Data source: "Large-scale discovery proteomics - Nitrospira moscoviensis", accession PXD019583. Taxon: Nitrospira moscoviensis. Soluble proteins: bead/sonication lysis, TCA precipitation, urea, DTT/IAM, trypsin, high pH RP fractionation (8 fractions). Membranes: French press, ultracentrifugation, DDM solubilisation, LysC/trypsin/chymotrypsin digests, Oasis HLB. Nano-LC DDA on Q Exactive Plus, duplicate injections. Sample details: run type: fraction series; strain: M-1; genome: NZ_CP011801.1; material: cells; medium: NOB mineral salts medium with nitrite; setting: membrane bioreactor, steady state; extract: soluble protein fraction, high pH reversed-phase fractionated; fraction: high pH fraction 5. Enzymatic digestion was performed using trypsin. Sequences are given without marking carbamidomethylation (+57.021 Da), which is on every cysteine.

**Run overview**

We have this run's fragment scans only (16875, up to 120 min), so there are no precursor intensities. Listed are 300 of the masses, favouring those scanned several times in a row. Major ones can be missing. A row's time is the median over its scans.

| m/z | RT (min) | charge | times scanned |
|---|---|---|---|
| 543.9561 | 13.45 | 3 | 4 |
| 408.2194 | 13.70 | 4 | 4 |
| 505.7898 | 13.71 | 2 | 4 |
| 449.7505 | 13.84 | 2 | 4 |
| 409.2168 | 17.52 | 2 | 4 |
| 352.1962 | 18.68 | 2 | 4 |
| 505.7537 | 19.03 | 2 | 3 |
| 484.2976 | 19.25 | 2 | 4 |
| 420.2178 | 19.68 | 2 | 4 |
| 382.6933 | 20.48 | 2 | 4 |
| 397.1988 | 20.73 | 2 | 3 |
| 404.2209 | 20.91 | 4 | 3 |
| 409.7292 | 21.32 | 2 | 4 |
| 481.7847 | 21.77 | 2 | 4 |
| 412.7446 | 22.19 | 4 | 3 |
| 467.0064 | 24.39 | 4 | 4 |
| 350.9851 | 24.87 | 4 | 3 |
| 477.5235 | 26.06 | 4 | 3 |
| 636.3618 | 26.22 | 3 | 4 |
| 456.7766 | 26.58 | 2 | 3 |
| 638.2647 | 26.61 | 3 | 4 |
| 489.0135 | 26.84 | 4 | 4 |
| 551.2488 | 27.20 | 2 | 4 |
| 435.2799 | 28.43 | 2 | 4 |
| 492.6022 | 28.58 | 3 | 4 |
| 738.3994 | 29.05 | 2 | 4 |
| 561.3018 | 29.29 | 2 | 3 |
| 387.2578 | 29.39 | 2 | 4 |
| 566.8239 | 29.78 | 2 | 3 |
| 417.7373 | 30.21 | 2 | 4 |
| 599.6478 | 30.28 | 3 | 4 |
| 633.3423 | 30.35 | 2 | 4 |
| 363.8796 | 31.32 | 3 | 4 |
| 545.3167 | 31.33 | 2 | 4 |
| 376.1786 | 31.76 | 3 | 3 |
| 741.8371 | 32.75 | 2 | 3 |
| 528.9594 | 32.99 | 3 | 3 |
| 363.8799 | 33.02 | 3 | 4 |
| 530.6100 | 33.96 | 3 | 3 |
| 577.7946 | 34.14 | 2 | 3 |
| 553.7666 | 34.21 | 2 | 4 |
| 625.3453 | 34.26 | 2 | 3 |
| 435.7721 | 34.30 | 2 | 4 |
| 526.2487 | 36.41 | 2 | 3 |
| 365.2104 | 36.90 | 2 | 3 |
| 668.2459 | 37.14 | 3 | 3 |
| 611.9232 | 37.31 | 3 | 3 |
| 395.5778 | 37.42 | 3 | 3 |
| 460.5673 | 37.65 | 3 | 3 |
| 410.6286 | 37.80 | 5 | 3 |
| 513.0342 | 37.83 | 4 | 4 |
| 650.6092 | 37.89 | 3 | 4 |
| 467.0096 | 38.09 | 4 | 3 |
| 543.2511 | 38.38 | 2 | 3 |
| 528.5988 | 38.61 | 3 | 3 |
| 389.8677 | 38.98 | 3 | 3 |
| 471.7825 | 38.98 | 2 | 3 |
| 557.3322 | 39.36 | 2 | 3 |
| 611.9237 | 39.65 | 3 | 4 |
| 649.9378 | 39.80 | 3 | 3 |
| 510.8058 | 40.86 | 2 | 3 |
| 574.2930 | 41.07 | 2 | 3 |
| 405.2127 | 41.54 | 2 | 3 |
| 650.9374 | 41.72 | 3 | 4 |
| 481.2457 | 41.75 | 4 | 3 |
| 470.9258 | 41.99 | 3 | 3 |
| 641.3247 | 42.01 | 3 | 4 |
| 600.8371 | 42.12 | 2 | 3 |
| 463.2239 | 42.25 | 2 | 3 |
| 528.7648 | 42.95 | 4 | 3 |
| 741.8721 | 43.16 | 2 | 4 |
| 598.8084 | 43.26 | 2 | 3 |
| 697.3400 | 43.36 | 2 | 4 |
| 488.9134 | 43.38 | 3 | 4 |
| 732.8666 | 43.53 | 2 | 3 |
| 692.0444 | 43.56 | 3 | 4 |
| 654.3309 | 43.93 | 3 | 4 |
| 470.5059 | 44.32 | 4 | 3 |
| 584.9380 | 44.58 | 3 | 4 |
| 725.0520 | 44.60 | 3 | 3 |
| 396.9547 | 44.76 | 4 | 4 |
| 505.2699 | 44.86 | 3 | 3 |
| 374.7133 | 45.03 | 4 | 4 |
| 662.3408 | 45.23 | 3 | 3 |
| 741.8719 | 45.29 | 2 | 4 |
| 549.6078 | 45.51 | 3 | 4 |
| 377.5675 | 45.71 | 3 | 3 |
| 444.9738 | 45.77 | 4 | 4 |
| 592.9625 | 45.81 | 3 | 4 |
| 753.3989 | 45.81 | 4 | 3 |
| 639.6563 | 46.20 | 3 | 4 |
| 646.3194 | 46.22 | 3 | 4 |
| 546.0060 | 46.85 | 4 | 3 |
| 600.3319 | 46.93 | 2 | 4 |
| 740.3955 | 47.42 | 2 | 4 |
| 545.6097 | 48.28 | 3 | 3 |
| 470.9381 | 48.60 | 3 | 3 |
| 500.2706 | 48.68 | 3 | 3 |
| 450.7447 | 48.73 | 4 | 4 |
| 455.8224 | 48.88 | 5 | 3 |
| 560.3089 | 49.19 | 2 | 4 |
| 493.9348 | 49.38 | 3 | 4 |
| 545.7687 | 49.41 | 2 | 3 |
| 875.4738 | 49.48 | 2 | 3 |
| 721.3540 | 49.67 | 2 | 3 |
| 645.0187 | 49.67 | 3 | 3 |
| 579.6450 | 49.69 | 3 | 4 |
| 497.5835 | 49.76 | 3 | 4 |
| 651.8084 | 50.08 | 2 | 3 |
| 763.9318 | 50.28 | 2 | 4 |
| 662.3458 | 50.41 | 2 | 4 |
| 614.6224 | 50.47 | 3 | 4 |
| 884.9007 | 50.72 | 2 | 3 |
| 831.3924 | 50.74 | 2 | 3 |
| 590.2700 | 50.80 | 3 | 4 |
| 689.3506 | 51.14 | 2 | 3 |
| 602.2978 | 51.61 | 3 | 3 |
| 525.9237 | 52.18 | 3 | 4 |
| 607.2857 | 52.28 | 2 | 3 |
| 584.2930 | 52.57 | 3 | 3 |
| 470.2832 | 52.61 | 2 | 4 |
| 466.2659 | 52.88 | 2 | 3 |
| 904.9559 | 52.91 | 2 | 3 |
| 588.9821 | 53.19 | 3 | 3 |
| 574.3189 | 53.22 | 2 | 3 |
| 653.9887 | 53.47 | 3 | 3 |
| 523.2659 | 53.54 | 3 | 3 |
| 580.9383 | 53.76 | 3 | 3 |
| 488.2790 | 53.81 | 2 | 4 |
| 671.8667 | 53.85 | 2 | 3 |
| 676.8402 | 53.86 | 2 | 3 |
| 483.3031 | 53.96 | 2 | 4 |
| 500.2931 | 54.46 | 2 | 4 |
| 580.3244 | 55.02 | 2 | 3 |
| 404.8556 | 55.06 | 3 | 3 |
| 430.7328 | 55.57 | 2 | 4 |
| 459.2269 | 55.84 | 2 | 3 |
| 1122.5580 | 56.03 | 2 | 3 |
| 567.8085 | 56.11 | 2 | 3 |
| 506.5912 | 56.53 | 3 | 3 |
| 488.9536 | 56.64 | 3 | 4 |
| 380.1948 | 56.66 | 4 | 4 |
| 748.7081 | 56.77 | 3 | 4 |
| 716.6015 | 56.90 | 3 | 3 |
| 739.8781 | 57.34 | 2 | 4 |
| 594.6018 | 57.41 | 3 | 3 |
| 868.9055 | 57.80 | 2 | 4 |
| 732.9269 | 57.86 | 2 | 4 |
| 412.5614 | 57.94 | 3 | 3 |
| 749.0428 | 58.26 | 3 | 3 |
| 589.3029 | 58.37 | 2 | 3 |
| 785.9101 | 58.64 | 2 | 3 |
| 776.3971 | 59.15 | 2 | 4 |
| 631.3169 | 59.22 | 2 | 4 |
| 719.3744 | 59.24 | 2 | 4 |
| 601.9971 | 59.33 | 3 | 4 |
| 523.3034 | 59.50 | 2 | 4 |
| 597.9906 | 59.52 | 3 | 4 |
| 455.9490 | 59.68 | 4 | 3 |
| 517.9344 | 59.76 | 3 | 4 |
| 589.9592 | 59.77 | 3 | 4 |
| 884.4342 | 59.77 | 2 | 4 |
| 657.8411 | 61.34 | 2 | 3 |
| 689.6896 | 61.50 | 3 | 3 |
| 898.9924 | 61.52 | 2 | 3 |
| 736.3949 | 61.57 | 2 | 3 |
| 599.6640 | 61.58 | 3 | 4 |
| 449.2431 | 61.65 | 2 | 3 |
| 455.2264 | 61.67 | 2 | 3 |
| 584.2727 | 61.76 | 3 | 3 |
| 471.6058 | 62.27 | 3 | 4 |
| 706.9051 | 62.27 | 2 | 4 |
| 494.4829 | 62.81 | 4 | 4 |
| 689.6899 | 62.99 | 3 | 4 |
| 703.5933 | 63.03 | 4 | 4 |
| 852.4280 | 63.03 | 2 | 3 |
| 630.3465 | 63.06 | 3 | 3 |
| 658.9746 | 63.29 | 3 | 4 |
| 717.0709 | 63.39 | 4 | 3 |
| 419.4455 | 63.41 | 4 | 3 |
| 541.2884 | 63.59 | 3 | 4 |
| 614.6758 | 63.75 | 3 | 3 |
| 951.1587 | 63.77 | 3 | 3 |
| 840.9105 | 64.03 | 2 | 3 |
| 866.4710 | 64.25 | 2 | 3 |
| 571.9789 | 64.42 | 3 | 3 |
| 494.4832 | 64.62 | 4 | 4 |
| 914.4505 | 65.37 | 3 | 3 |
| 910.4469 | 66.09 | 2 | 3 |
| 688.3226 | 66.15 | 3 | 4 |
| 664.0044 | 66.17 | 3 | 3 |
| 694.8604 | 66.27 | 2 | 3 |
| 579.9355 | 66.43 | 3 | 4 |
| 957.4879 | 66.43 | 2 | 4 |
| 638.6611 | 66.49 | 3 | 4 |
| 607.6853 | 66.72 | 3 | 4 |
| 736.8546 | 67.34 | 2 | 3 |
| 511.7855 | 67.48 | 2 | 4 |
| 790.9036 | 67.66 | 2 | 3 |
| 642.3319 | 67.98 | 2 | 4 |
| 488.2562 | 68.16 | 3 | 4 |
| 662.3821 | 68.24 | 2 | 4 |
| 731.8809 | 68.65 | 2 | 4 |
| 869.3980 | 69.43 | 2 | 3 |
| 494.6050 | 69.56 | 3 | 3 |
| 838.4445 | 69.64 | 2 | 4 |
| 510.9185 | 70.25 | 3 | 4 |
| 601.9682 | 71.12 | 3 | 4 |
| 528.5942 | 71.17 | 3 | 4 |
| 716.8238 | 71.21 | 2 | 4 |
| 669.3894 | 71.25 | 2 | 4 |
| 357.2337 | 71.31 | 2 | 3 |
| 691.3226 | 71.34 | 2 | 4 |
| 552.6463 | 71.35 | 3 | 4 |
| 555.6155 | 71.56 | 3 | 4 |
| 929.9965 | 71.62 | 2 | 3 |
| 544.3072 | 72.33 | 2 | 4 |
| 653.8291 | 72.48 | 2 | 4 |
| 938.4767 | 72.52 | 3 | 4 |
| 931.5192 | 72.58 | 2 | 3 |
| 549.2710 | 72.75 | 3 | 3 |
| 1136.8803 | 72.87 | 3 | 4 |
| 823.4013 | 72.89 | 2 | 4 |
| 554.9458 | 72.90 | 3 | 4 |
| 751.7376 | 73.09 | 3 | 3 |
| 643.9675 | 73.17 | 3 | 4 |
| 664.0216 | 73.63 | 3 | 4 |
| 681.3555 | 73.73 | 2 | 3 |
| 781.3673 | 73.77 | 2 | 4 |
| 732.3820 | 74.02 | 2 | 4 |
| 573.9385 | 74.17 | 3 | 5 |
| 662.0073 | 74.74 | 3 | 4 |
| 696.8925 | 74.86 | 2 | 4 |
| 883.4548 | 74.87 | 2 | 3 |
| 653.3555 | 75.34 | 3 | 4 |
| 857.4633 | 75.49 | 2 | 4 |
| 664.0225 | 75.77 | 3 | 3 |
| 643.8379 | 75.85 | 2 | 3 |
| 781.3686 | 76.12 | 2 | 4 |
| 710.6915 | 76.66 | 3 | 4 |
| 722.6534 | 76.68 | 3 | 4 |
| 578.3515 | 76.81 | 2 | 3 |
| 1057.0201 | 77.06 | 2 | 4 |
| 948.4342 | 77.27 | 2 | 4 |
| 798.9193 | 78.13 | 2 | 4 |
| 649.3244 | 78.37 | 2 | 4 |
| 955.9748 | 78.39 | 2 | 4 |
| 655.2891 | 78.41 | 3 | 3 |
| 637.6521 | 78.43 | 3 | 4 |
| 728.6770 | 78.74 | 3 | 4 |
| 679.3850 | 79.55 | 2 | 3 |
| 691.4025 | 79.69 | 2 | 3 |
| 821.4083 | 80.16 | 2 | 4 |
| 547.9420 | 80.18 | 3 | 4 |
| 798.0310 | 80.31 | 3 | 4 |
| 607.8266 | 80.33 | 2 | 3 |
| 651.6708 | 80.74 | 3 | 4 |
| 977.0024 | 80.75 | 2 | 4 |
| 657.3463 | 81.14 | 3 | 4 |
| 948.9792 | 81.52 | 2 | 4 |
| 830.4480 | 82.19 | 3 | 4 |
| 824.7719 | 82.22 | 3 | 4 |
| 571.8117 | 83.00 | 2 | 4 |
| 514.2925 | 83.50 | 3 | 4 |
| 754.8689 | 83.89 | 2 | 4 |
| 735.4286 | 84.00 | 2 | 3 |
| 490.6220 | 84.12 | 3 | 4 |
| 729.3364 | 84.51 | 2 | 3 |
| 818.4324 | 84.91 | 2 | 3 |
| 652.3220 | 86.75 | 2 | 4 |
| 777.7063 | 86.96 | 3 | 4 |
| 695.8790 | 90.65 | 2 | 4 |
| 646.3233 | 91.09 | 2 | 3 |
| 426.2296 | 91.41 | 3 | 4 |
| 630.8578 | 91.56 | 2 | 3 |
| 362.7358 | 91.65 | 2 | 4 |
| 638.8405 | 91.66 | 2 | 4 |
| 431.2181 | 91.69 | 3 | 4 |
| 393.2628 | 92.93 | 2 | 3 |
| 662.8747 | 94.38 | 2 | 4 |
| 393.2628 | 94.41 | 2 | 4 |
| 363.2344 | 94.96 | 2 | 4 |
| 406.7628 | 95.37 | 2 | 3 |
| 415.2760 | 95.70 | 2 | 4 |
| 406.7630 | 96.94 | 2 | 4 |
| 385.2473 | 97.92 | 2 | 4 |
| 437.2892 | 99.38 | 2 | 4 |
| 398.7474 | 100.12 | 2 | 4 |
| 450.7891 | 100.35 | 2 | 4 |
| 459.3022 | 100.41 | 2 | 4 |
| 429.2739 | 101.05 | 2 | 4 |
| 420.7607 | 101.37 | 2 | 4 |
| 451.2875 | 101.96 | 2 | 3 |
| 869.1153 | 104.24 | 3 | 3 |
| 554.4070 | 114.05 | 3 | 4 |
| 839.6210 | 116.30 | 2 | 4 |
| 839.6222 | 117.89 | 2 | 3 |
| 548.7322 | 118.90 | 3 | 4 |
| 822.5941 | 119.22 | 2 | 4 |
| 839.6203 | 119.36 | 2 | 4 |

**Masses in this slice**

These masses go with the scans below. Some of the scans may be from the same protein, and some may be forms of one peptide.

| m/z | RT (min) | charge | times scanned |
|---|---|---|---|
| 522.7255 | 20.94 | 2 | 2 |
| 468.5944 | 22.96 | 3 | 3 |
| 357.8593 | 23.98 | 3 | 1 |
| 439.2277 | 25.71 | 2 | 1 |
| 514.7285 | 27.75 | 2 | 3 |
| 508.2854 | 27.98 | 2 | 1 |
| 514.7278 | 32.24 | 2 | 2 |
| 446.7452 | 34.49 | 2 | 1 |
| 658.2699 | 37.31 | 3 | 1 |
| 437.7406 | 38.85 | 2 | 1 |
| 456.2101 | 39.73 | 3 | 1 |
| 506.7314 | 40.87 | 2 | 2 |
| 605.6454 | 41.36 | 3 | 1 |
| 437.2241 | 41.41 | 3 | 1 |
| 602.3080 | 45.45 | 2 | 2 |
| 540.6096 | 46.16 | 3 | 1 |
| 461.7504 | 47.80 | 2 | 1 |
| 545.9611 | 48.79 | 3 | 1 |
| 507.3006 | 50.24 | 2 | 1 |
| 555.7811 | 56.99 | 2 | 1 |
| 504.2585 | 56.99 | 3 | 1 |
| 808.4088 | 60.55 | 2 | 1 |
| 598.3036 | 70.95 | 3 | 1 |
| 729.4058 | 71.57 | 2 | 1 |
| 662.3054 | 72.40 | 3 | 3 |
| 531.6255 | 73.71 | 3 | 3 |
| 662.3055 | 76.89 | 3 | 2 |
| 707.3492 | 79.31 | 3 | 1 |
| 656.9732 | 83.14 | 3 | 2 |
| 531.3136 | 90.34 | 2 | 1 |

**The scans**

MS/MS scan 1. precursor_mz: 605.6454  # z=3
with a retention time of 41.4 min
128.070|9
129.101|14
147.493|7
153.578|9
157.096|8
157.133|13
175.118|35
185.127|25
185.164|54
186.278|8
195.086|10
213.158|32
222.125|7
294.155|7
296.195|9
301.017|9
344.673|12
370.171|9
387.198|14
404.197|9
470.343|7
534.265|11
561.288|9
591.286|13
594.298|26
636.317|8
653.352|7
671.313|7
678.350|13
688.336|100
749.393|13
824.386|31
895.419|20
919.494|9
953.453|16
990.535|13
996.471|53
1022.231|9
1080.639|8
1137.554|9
Ion assignments: 175.118: y1; 387.198: y3; 534.265: y4; 591.286: y5; 688.336: y6; 344.673: y6²⁺; 953.453: y9; 185.127: b2; 678.350: b7; 749.393: b8; 919.494: b10; 990.535: b11; 370.171: y3-NH3; 671.313: y6-NH3; 404.197: y7-H2O²⁺; 157.133: a2; 129.101: internal-GV-CO; 157.096: internal-GV; 195.086: internal-HG; 294.155: internal-HGV
Best hit: LAAEHGVAIGAHPGFPDR
Certainty: 99%
Likely also present: VLTATEFANSR (2+), giving 213.158: b2; 594.298: y5; 824.386: y7; 895.419: y8; 996.471: y9

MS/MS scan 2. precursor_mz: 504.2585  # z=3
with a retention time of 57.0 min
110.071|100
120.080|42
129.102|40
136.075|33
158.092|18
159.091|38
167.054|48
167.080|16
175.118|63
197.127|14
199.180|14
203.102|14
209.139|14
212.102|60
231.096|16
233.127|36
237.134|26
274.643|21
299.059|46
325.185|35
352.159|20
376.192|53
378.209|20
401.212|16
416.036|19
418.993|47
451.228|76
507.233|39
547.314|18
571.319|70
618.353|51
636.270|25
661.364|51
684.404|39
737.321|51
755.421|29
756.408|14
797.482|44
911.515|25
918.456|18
Ion assignments: 175.118: y1; 376.192: y4; 507.233: y5; 636.270: y6; 737.321: y7; 237.134: b2; 352.159: b3; 451.228: b4; 274.643: b5²⁺; 661.364: b6; 158.092: y1-NH3; 209.139: a2; 110.071: imm(H)
Best hit: HVDVPIITEMGSGR
Certainty: 99%

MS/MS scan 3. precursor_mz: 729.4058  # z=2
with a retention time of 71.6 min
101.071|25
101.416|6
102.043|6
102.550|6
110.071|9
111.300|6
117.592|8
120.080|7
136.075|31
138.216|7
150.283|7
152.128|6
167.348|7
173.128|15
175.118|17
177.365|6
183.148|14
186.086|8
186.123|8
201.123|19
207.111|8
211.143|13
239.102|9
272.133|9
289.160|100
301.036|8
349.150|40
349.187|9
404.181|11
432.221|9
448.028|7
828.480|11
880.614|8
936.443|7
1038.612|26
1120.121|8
Ion assignments: 175.118: y1; 289.160: y2; 404.181: y3; 828.480: y7; 1038.612: y9; 349.150: b3; 272.133: y2-NH3; 183.148: internal-PI-CO; 186.086: internal-GQ; 211.143: internal-PI; 101.071: imm(Q); 136.075: imm(Y)
Best hit: YGQAPIVVLLN[Deamidated]NR
Certainty: 98%

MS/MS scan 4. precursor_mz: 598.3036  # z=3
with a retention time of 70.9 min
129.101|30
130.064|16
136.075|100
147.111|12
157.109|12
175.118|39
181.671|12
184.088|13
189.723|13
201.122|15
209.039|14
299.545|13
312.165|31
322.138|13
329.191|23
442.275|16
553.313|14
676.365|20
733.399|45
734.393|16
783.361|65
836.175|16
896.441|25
Ion assignments: 175.118: y1; 329.191: y3; 442.275: y4; 733.399: y7; 783.361: b7; 896.441: b8; 157.109: y1-H2O; 312.165: y3-NH3; 136.075: imm(Y)
Best hit: ERGEPVDLYGSFLPGR at M+1
Certainty: 90%

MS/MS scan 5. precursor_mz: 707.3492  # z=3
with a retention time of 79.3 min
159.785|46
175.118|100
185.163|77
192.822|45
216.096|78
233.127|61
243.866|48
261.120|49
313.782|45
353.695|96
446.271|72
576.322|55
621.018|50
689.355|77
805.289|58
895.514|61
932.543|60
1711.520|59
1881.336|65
Ion assignments: 175.118: y1; 446.271: y4; 353.695: y6²⁺; 932.543: y8; 689.355: y6-NH3
Best hit: MEQQNLSQNDLIPYLGTR
Certainty: 60%

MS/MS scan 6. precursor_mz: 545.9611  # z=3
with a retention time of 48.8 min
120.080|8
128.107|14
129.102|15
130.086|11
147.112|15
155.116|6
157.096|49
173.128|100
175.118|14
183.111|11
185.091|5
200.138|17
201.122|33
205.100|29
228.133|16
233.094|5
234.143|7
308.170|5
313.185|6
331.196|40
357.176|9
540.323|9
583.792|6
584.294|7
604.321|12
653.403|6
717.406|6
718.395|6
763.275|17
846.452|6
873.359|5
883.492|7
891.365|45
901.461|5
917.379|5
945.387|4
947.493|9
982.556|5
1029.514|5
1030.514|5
Ion assignments: 147.112: y1; 234.143: y2; 331.196: y3; 901.461: y8; 1029.514: y9; 583.792: y10²⁺; 201.122: b2; 129.102: y1-H2O; 130.086: y1-NH3; 313.185: y3-H2O; 157.096: y3-H2O²⁺; 183.111: b2-H2O; 717.406: b7-H2O; 173.128: a2; 185.091: internal-PS; 200.138: internal-LN-CO; 228.133: internal-LN; 308.170: internal-GLH; 357.176: internal-QDL; 584.294: y10²⁺ isotope; 1030.514: y9 isotope
Best hit: VTVGLHQDLLNDPSK
Certainty: 99%

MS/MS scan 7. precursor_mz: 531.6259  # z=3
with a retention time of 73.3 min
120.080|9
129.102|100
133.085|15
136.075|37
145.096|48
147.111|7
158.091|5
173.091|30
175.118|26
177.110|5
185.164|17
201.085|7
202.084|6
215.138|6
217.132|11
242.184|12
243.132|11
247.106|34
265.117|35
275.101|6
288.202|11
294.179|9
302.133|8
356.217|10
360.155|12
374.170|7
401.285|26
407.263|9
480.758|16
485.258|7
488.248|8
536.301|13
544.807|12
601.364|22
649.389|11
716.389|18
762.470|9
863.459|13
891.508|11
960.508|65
Ion assignments: 175.118: y1; 288.202: y2; 401.285: y3; 601.364: y5; 716.389: y6; 863.459: y7; 960.508: y8; 480.758: y8²⁺; 544.807: y9²⁺; 158.091: y1-NH3; 275.101: b2-H2O; 374.170: b3-H2O; 488.248: b8-NH3²⁺; 265.117: a2; 173.091: internal-AE-CO; 201.085: internal-AE; 215.138: internal-EL-CO; 242.184: internal-IK; 243.132: internal-EL; 356.217: internal-ELL; 360.155: internal-PFD; 120.080: imm(F); 136.075: imm(Y)
Best hit: EYVIKPFDAELLR
Certainty: 99%

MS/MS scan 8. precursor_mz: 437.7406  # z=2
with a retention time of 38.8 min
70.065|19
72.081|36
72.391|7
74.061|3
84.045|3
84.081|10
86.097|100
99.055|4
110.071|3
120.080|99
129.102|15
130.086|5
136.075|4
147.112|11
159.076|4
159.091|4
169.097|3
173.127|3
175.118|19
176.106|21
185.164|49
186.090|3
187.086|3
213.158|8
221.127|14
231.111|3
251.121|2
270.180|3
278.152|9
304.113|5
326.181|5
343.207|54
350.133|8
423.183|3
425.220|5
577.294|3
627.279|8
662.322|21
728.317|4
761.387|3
Ion assignments: 175.118: y1; 343.207: y3; 662.322: y6; 761.387: y7; 213.158: b2; 270.180: b3; 326.181: y3-NH3; 185.164: a2; 169.097: internal-PA; 70.065: imm(P); 72.081: imm(V); 86.097: imm(L/I); 120.080: imm(F)
Best hit: LVGFDPAR
Certainty: 98%

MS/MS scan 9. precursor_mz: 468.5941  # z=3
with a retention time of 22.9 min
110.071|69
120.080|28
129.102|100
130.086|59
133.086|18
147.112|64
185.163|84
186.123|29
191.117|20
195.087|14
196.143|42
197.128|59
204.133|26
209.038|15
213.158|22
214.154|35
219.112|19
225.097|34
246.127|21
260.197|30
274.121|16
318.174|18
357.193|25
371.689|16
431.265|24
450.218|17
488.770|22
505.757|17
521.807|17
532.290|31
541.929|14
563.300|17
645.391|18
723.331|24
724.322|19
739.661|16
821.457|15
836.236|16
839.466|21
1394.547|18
Ion assignments: 147.112: y1; 204.133: y2; 318.174: y3; 431.265: y4; 645.391: y6; 839.466: y8; 488.770: y9²⁺; 532.290: y10²⁺; 129.102: y1-H2O; 130.086: y1-NH3; 186.123: y2-H2O; 821.457: y8-H2O; 371.689: b7-NH3²⁺; 214.154: a2; 110.071: imm(H)
Best hit: QIVSHGHLTLNGK
Certainty: 99%

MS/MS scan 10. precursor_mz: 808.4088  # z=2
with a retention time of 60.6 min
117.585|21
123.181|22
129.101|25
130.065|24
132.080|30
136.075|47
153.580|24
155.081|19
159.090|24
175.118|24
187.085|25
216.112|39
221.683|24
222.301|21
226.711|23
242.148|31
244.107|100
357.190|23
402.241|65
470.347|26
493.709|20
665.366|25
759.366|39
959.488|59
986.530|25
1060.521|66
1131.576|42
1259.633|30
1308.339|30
Ion assignments: 175.118: y1; 402.241: y3; 759.366: y6; 959.488: y8; 1060.521: y9; 1131.576: y10; 1259.633: y11; 244.107: b2; 357.190: b3; 216.112: a2; 242.148: internal-IQ; 159.090: imm(W)
Best hit: GWIQATSINQDNIR
Certainty: 99%

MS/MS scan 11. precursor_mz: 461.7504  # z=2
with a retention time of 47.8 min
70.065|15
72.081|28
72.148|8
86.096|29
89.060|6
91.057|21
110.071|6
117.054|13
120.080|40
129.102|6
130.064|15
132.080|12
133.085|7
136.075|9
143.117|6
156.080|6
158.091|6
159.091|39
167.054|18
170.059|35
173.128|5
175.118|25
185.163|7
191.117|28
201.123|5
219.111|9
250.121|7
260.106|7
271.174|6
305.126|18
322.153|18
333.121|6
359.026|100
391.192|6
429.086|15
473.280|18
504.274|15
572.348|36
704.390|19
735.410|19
Ion assignments: 175.118: y1; 473.280: y4; 572.348: y5; 735.410: y6; 158.091: y1-NH3; 271.174: y2-NH3; 322.153: a2; 72.081: imm(V); 86.096: imm(L/I); 136.075: imm(Y); 159.091: imm(W)
Best hit: WYVGQLR at M+1
Certainty: 85%
Other contenders: AFSILSER 10%

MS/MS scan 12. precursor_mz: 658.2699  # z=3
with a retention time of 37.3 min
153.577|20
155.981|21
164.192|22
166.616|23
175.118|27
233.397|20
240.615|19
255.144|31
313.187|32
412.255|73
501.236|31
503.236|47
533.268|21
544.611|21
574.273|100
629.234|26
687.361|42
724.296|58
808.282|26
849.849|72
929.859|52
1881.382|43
Ion assignments: none made
Best hit: unassigned

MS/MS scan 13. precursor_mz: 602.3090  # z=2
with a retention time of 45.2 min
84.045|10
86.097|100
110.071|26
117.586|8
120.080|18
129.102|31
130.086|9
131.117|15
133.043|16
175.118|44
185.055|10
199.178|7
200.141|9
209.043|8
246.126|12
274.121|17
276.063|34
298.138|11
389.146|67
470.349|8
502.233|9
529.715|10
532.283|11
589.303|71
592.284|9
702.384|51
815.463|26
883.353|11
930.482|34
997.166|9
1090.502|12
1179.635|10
Ion assignments: 175.118: y1; 532.283: y6; 589.303: y7; 702.384: y8; 815.463: y9; 930.482: y10; 274.121: b2; 389.146: b3; 502.233: b4; 246.126: a2; 276.063: internal-CD; 86.097: imm(L/I); 133.043: imm(C(cam))
Best hit: ICDLIGGGVGSR
Certainty: 99%

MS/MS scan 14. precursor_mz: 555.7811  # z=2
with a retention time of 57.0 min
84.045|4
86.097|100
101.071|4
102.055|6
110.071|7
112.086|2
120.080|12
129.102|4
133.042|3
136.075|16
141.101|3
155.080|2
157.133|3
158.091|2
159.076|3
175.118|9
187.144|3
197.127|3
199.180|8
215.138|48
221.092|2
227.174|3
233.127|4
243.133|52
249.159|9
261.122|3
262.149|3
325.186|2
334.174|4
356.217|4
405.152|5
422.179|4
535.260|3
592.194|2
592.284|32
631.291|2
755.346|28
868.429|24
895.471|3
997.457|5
Ion assignments: 175.118: y1; 262.149: y2; 422.179: y3; 535.260: y4; 592.284: y5; 755.346: y6; 868.429: y7; 243.133: b2; 356.217: b3; 158.091: y1-NH3; 405.152: y3-NH3; 215.138: a2; 221.092: internal-YG; 334.174: internal-LYG; 84.045: imm(E-H2O); 86.097: imm(L/I); 102.055: imm(E); 112.086: imm(R-NH3); 133.042: imm(C(cam)); 136.075: imm(Y)
Best hit: LELYGLCSR
Certainty: 99%

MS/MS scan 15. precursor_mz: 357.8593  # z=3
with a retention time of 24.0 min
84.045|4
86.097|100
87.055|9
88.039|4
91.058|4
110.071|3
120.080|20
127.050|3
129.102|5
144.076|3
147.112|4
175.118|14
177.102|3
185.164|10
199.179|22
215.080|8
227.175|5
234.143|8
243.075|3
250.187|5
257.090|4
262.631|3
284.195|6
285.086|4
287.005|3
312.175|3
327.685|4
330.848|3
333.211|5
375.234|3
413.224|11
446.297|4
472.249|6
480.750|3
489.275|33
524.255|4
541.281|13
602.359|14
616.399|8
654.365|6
Ion assignments: 175.118: y1; 312.175: y2; 413.224: y3; 541.281: y4; 654.365: y5; 327.685: y5²⁺; 524.255: y4-NH3; 262.631: y4-NH3²⁺; 87.055: a1; 144.076: a2; 84.045: imm(Q-NH3); 86.097: imm(L/I); 110.071: imm(H); 120.080: imm(F)
Best hit: NGFVIQTHR
Certainty: 99%

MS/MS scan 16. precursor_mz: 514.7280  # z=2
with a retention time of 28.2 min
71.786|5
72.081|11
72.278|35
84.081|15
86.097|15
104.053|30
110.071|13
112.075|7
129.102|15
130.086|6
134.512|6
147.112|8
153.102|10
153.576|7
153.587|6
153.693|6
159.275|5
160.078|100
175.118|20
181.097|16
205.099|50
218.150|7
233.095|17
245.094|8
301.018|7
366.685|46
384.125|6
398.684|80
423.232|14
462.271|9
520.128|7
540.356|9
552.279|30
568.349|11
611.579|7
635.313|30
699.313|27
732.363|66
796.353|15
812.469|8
Ion assignments: 175.118: y1; 423.232: y3; 552.279: y4; 699.313: y5; 796.353: y6; 398.684: y6²⁺; 233.095: b2; 635.313: y5-CH4SO; 732.363: y6-CH4SO; 366.685: y6-CH4SO²⁺; 205.099: a2; 104.053: imm(M)
Best hit: MTPM[Oxidation]ETFR
Certainty: 99%

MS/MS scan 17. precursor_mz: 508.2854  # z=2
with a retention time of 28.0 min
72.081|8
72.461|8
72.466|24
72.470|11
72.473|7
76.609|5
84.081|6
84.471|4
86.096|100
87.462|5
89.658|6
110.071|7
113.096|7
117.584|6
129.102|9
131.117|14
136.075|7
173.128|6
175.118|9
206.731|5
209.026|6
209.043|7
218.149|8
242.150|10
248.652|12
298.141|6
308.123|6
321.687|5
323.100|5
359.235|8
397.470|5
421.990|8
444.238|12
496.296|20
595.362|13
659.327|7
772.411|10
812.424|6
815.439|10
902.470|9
Ion assignments: 175.118: y1; 359.235: y3; 496.296: y4; 248.652: y4²⁺; 595.362: y5; 815.439: y7; 902.470: y8; 173.128: a2; 308.123: internal-SGY; 72.081: imm(V); 86.096: imm(L/I); 110.071: imm(H); 136.075: imm(Y)
Best hit: LSGYVHLAR
Certainty: 99%

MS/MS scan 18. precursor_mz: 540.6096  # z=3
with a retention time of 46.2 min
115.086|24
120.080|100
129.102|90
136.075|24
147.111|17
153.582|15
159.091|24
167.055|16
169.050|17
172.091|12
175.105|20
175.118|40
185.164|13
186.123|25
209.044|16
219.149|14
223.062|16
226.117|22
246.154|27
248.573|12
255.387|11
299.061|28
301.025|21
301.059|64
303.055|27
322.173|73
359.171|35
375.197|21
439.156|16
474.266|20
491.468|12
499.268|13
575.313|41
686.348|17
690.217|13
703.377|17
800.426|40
Ion assignments: 175.118: y1; 246.154: y2; 375.197: y3; 474.266: y4; 575.313: y5; 703.377: y6; 800.426: y7; 186.123: b2; 686.348: y6-NH3; 359.171: internal-PFN; 120.080: imm(F)
Best hit: GKPFNFEPQTVEAR
Certainty: 99%

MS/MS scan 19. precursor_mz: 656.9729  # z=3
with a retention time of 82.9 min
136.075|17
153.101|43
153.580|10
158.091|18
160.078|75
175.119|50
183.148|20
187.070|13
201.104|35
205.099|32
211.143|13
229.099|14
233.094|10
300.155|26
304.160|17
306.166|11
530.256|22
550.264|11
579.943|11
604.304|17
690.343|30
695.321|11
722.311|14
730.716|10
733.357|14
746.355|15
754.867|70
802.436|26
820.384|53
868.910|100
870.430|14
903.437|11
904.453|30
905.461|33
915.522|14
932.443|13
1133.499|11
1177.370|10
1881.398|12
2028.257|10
Compared with scan 16, this peptide measures about 940.46 Da heavier. The peaks in common include scan 16's b2 and y1. Shifted by that mass, divided by the ion's charge: that scan's y6²⁺ to 868.910 (y14²⁺ here).
Ion assignments: 175.119: y1; 304.160: y2; 604.304: y5; 733.357: y6; 690.343: y11²⁺; 754.867: y12²⁺; 820.384: y13²⁺; 868.910: y14²⁺; 233.094: b2; 158.091: y1-NH3; 746.355: y12-NH3²⁺; 205.099: a2; 201.104: internal-PM-CO; 229.099: internal-PM
Best hit: MTPMETFRELENVSER
Certainty: 99%

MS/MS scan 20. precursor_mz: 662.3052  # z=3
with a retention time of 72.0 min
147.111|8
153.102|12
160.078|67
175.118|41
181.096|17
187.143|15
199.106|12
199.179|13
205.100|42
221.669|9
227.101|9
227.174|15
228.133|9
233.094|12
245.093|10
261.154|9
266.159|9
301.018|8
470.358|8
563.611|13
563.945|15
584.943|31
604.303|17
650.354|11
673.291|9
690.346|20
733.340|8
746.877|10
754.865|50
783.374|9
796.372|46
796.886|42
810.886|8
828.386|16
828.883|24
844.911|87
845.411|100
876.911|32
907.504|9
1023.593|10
Against scan 19, this peptide measures about 16.00 Da heavier. Shared peaks include scan 19's b2, y1, y5, y6, y11²⁺ and y12²⁺. Shifted by that mass, divided by the ion's charge: that scan's y13²⁺ to 828.386, y14²⁺ to 876.911.
Ion assignments: 175.118: y1; 604.303: y5; 733.340: y6; 690.346: y11²⁺; 754.865: y12²⁺; 828.386: y13²⁺; 876.911: y14²⁺; 584.943: y14³⁺; 233.094: b2; 844.911: y14-CH4SO²⁺; 205.100: a2; 828.883: y13²⁺ isotope; 845.411: y14-CH4SO²⁺ isotope
Best hit: MTPM[Oxidation]ETFRELENVSER
Certainty: 90%

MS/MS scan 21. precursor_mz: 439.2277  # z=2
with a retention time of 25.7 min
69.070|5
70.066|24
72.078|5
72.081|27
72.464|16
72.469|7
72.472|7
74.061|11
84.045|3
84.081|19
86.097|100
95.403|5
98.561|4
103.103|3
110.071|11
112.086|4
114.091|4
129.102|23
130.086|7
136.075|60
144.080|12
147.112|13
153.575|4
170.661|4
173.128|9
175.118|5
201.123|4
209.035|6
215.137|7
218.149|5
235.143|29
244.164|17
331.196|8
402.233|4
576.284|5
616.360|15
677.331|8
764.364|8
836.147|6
Ion assignments: 175.118: y1; 576.284: y5; 677.331: y6; 764.364: y7; 201.123: b2; 173.128: a2; 74.061: imm(T); 86.097: imm(L/I); 112.086: imm(R-NH3)
Best hit: ISTGTGWR
Certainty: 99%

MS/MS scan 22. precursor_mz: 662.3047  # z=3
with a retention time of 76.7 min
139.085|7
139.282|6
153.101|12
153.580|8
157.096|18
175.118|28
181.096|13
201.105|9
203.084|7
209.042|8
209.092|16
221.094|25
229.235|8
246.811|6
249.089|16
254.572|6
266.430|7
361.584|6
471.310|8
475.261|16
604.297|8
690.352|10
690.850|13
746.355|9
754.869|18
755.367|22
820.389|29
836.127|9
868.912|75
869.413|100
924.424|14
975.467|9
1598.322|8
The same precursor as scan 20, but 5 min later. A modification may sit on another residue here, which would move the fragments between the two sites. Recurring here: scan 20's y1, y5, y11²⁺ and y12²⁺.
Ion assignments: 175.118: y1; 604.297: y5; 975.467: y8; 690.352: y11²⁺; 754.869: y12²⁺; 820.389: y13²⁺; 868.912: y14²⁺; 249.089: b2; 746.355: y12-NH3²⁺; 221.094: a2; 690.850: y11²⁺ isotope; 755.367: y12²⁺ isotope; 869.413: y14²⁺ isotope
Best hit: M[Oxidation]TPMETFRELENVSER
Certainty: 90%

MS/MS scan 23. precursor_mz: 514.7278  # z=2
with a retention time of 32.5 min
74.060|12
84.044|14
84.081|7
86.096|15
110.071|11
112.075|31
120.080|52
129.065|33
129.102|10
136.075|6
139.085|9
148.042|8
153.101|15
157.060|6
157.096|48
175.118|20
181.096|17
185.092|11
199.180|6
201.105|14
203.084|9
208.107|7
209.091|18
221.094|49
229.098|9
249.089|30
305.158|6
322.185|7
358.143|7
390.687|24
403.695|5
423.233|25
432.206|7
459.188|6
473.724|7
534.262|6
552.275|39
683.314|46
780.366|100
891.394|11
Same precursor as scan 16, but 4 min later. A modification may sit on another residue here, which would move the fragments between the two sites. Shared peaks include that scan's y1, y3 and y4.
Ion assignments: 175.118: y1; 322.185: y2; 423.233: y3; 552.275: y4; 683.314: y5; 780.366: y6; 390.687: y6²⁺; 249.089: b2; 305.158: y2-NH3; 534.262: y4-H2O; 432.206: y7-H2O²⁺; 185.092: b2-CH4SO; 221.094: a2; 201.105: internal-PM-CO; 229.098: internal-PM; 358.143: internal-PME; 459.188: internal-TPME; 74.060: imm(T); 84.044: imm(E-H2O); 120.080: imm(F)
Best hit: M[Oxidation]TPMETFR
Certainty: 99%

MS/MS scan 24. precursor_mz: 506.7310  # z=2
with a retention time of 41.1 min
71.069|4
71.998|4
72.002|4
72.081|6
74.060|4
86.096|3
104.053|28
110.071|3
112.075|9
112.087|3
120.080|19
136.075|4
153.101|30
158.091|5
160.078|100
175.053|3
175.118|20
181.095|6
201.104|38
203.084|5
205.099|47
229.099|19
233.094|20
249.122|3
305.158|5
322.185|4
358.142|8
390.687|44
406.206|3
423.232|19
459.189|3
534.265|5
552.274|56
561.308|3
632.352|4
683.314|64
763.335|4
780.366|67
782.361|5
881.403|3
Against scan 23, this peptide measures about 15.99 Da lighter. The peaks in common include scan 23's y1, y2, y3, y4, y5, y6 and y6²⁺. Moved by the same mass: that scan's b2 to 233.094.
Ion assignments: 175.118: y1; 322.185: y2; 423.232: y3; 552.274: y4; 683.314: y5; 780.366: y6; 390.687: y6²⁺; 233.094: b2; 158.091: y1-NH3; 305.158: y2-NH3; 406.206: y3-NH3; 534.265: y4-H2O; 763.335: y6-NH3; 205.099: a2; 201.104: internal-PM-CO; 229.099: internal-PM; 249.122: internal-TF; 358.142: internal-PME; 459.189: internal-TPME; 74.060: imm(T); 104.053: imm(M); 112.087: imm(R-NH3); 120.080: imm(F)
Best hit: MTPMETFR
Certainty: 99%

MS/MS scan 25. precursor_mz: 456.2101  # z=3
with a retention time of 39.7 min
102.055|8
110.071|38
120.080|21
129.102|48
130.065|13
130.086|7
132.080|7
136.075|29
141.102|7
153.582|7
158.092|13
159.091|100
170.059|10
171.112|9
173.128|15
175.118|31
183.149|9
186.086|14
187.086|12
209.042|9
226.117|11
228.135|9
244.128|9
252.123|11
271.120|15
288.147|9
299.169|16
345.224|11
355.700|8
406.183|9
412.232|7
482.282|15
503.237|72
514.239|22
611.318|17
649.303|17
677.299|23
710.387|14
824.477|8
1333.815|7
Ion assignments: 175.118: y1; 406.183: y3; 503.237: y4; 252.123: y4²⁺; 288.147: b2; 514.239: b4; 677.299: b5; 158.092: y1-NH3; 271.120: b2-NH3; 649.303: a5; 102.055: imm(E); 136.075: imm(Y); 159.091: imm(W)
Best hit: MRPEYWPACR at M+1
Certainty: 99%

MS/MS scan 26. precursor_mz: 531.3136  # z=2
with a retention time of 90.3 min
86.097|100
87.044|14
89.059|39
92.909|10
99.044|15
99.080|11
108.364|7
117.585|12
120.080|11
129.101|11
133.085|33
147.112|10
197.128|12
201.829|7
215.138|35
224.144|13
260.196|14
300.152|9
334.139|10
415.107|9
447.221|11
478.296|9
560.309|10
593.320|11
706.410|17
Ion assignments: 147.112: y1; 260.196: y2; 478.296: y4; 593.320: y5; 706.410: y6; 129.101: y1-H2O; 215.138: a2; 300.152: internal-LDA; 334.139: internal-DAF; 447.221: internal-LDAF; 86.097: imm(L/I); 120.080: imm(F)
Best hit: ELILDAFLK
Certainty: 99%

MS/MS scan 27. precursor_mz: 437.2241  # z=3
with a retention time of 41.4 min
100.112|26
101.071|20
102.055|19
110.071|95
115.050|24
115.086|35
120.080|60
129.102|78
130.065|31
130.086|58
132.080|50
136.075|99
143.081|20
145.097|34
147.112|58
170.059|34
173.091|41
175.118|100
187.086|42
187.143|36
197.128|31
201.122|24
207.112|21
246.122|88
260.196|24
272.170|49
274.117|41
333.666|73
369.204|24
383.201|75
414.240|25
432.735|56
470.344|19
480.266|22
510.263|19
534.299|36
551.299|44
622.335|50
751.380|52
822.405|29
Ion assignments: 175.118: y1; 272.170: y2; 480.266: y4; 551.299: y5; 622.335: y6; 751.380: y7; 274.117: b2; 510.263: y10-NH3²⁺; 246.122: a2; 102.055: imm(E); 110.071: imm(H)
Best hit: SWLTAEAAAHPR
Certainty: 99%

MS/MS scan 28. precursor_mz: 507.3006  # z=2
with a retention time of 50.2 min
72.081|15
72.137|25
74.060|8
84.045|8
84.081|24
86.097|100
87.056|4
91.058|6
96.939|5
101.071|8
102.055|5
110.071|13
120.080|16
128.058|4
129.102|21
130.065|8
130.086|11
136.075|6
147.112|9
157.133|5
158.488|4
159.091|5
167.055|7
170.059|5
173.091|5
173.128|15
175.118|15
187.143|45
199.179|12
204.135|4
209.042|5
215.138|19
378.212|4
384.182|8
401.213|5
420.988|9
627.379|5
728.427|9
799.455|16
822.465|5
Ion assignments: 175.118: y1; 401.213: y3; 627.379: y5; 728.427: y6; 215.138: b2; 384.182: y3-NH3; 74.060: a1; 187.143: a2; 173.091: internal-AT; 84.045: imm(E-H2O); 86.097: imm(L/I); 102.055: imm(E)
Best hit: TLATLLPER
Certainty: 99%

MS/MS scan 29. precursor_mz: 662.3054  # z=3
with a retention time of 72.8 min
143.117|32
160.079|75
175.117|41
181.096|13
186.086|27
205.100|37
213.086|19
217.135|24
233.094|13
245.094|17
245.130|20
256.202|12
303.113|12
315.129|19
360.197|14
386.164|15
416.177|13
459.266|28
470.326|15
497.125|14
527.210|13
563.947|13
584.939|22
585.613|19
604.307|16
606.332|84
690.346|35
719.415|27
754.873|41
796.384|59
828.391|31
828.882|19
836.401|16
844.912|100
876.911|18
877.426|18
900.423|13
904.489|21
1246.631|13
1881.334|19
Same precursor as scan 20. Recurring here: that scan's b2, y1, y5, y11²⁺, y12²⁺, y13²⁺, y14²⁺ and y14³⁺.
Ion assignments: 175.117: y1; 604.307: y5; 690.346: y11²⁺; 754.873: y12²⁺; 828.391: y13²⁺; 876.911: y14²⁺; 584.939: y14³⁺; 233.094: b2; 796.384: y13-CH4SO²⁺; 844.912: y14-CH4SO²⁺; 205.100: a2
Best hit: MTPM[Oxidation]ETFRELENVSER
Certainty: 90%

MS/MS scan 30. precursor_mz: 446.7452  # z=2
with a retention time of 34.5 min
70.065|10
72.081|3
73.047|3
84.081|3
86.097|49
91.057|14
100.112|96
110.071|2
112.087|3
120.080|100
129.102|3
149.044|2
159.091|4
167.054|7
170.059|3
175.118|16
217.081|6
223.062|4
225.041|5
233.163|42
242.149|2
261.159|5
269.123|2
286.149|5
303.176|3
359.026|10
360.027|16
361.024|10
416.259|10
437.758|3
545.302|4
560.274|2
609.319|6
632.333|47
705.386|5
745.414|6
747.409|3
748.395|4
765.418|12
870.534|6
Ion assignments: 175.118: y1; 303.176: y2; 416.259: y3; 545.302: y4; 632.333: y5; 745.414: y6; 261.159: b2; 286.149: y2-NH3; 233.163: a2; 217.081: internal-SE; 242.149: internal-IQ; 86.097: imm(L/I); 112.087: imm(R-NH3); 120.080: imm(F)
Best hit: FLSEIQR
Certainty: 99%

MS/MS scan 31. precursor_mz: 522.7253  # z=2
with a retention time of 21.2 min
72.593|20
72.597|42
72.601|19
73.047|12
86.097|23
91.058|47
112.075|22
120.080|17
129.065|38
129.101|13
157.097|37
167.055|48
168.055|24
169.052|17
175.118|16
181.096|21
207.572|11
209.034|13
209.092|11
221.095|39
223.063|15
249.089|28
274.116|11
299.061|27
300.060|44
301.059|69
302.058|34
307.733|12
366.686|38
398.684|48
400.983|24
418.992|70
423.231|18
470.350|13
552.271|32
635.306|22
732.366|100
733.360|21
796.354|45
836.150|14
Compared with scan 16, this peptide measures about 15.99 Da heavier. The peaks in common include that scan's y1, y3, y4, y6 and y6²⁺. Moved by the same mass: that scan's b2 to 249.089.
Ion assignments: 175.118: y1; 423.231: y3; 552.271: y4; 796.354: y6; 398.684: y6²⁺; 249.089: b2; 635.306: y5-CH4SO; 732.366: y6-CH4SO; 366.686: y6-CH4SO²⁺; 221.095: a2; 120.080: imm(F)
Best hit: M[Oxidation]TPM[Oxidation]ETFR
Certainty: 99%

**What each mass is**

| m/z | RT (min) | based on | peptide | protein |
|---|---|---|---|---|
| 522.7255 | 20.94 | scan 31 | M[Oxidation]TPM[Oxidation]ETFR | Heat shock protein, Hsp20 family (A0A0K2GCK4) |
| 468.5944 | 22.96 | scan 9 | QIVSHGHLTLNGK | rpsD |
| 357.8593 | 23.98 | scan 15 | NGFVIQTHR | fur |
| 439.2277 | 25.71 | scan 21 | ISTGTGWR | Rhamnogalacturonan lyase domain-containing protein (A0A0K2GGI4) |
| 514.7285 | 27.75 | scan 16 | MTPM[Oxidation]ETFR | Heat shock protein, Hsp20 family (A0A0K2GCK4) |
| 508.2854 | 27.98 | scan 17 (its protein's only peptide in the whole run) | LSGYVHLAR | DUF5069 domain-containing protein (A0A0K2GD62) (rests on one peptide) |
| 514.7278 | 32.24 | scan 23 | M[Oxidation]TPMETFR | Heat shock protein, Hsp20 family (A0A0K2GCK4) |
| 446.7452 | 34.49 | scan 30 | FLSEIQR | Methyltransferase type 11 domain-containing protein (A0A0K2GH13) |
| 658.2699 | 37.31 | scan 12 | unassigned | - |
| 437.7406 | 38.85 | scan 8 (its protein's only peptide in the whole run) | LVGFDPAR | Putative HAD-like hydrolase, purine nucleotidase (A0A0K2GK28) (rests on one peptide) |
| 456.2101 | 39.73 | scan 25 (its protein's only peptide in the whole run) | MRPEYWPACR at M+1 | Putative HAD-like hydrolase, purine nucleotidase (A0A0K2GK28) (rests on one peptide) |
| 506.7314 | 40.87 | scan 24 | MTPMETFR | Heat shock protein, Hsp20 family (A0A0K2GCK4) |
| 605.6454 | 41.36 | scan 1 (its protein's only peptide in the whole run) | LAAEHGVAIGAHPGFPDR | ybgL (rests on one peptide) |
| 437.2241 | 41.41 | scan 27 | SWLTAEAAAHPR | Putative Oxidoreductase with FAD/NAD(P)-binding domain (A0A0K2GJ98) |
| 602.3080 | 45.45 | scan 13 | ICDLIGGGVGSR | cfp |
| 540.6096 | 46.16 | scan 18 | GKPFNFEPQTVEAR | Rhamnogalacturonan lyase domain-containing protein (A0A0K2GGI4) |
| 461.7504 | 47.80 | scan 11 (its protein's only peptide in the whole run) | WYVGQLR at M+1 | HicB family protein (A0A0K2GCJ2) (rests on one peptide) |
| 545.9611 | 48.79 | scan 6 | VTVGLHQDLLNDPSK | Tll0287-like domain-containing protein (A0A0K2GA34) |
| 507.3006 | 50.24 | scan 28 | TLATLLPER | Putative Oxidoreductase with FAD/NAD(P)-binding domain (A0A0K2GJ98) |
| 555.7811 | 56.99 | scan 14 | LELYGLCSR | fur |
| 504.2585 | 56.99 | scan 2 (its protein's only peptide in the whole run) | HVDVPIITEMGSGR | Cytochrome (A0A0K2GJR4) (rests on one peptide) |
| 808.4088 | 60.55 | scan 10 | GWIQATSINQDNIR | Putative transcription regulator with HTH domain (A0A0K2GIE3) |
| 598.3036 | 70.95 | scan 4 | ERGEPVDLYGSFLPGR at M+1 | Putative Oxidoreductase with FAD/NAD(P)-binding domain (A0A0K2GJ98) |
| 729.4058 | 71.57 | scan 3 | YGQAPIVVLLN[Deamidated]NR | cfp |
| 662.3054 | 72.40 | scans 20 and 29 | MTPM[Oxidation]ETFRELENVSER | Heat shock protein, Hsp20 family (A0A0K2GCK4) |
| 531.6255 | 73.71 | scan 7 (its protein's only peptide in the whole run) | EYVIKPFDAELLR | Response regulatory domain-containing protein (A0A0K2GHK2) (rests on one peptide) |
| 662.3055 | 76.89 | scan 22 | M[Oxidation]TPMETFRELENVSER | Heat shock protein, Hsp20 family (A0A0K2GCK4) |
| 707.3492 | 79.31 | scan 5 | MEQQNLSQNDLIPYLGTR (uncertain) | Putative transcription regulator with HTH domain (A0A0K2GIE3), if the peptide is right |
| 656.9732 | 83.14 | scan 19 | MTPMETFRELENVSER | Heat shock protein, Hsp20 family (A0A0K2GCK4) |
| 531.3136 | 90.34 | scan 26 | ELILDAFLK | fur |

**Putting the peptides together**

- Scans 3 and 13: 2 peptides of Pyruvate decarboxylase (cfp, A0A0K2GF34). These scans cover residues 451-463 and 487-498 of its 551 residues.
- Scans 4, 27 and 28: 3 peptides of Putative Oxidoreductase with FAD/NAD(P)-binding domain (NITMOv2_4645, A0A0K2GJ98). These scans cover residues 262-277, 284-295 and 301-309 of its 417 residues.
- Scans 8 and 25: 2 peptides of Putative HAD-like hydrolase, purine nucleotidase (NITMOv2_4584, A0A0K2GK28). These scans cover residues 158-167 and 169-176 of its 232 residues.
- Scans 14, 15 and 26: 3 peptides of Ferric uptake regulation protein (fur, A0A0K2G8T7). These scans cover residues 27-35 and 123-140 of its 143 residues.
- Scans 16, 19, 20, 22, 23, 24, 29 and 31: 2 peptides of Heat shock protein, Hsp20 family (NITMOv2_2172, A0A0K2GCK4). These scans cover residues 6-21 of its 153 residues.
- Scans 18 and 21: 2 peptides of Rhamnogalacturonan lyase domain-containing protein (NITMOv2_3659, A0A0K2GGI4). These scans cover residues 64-71 and 97-110 of its 303 residues.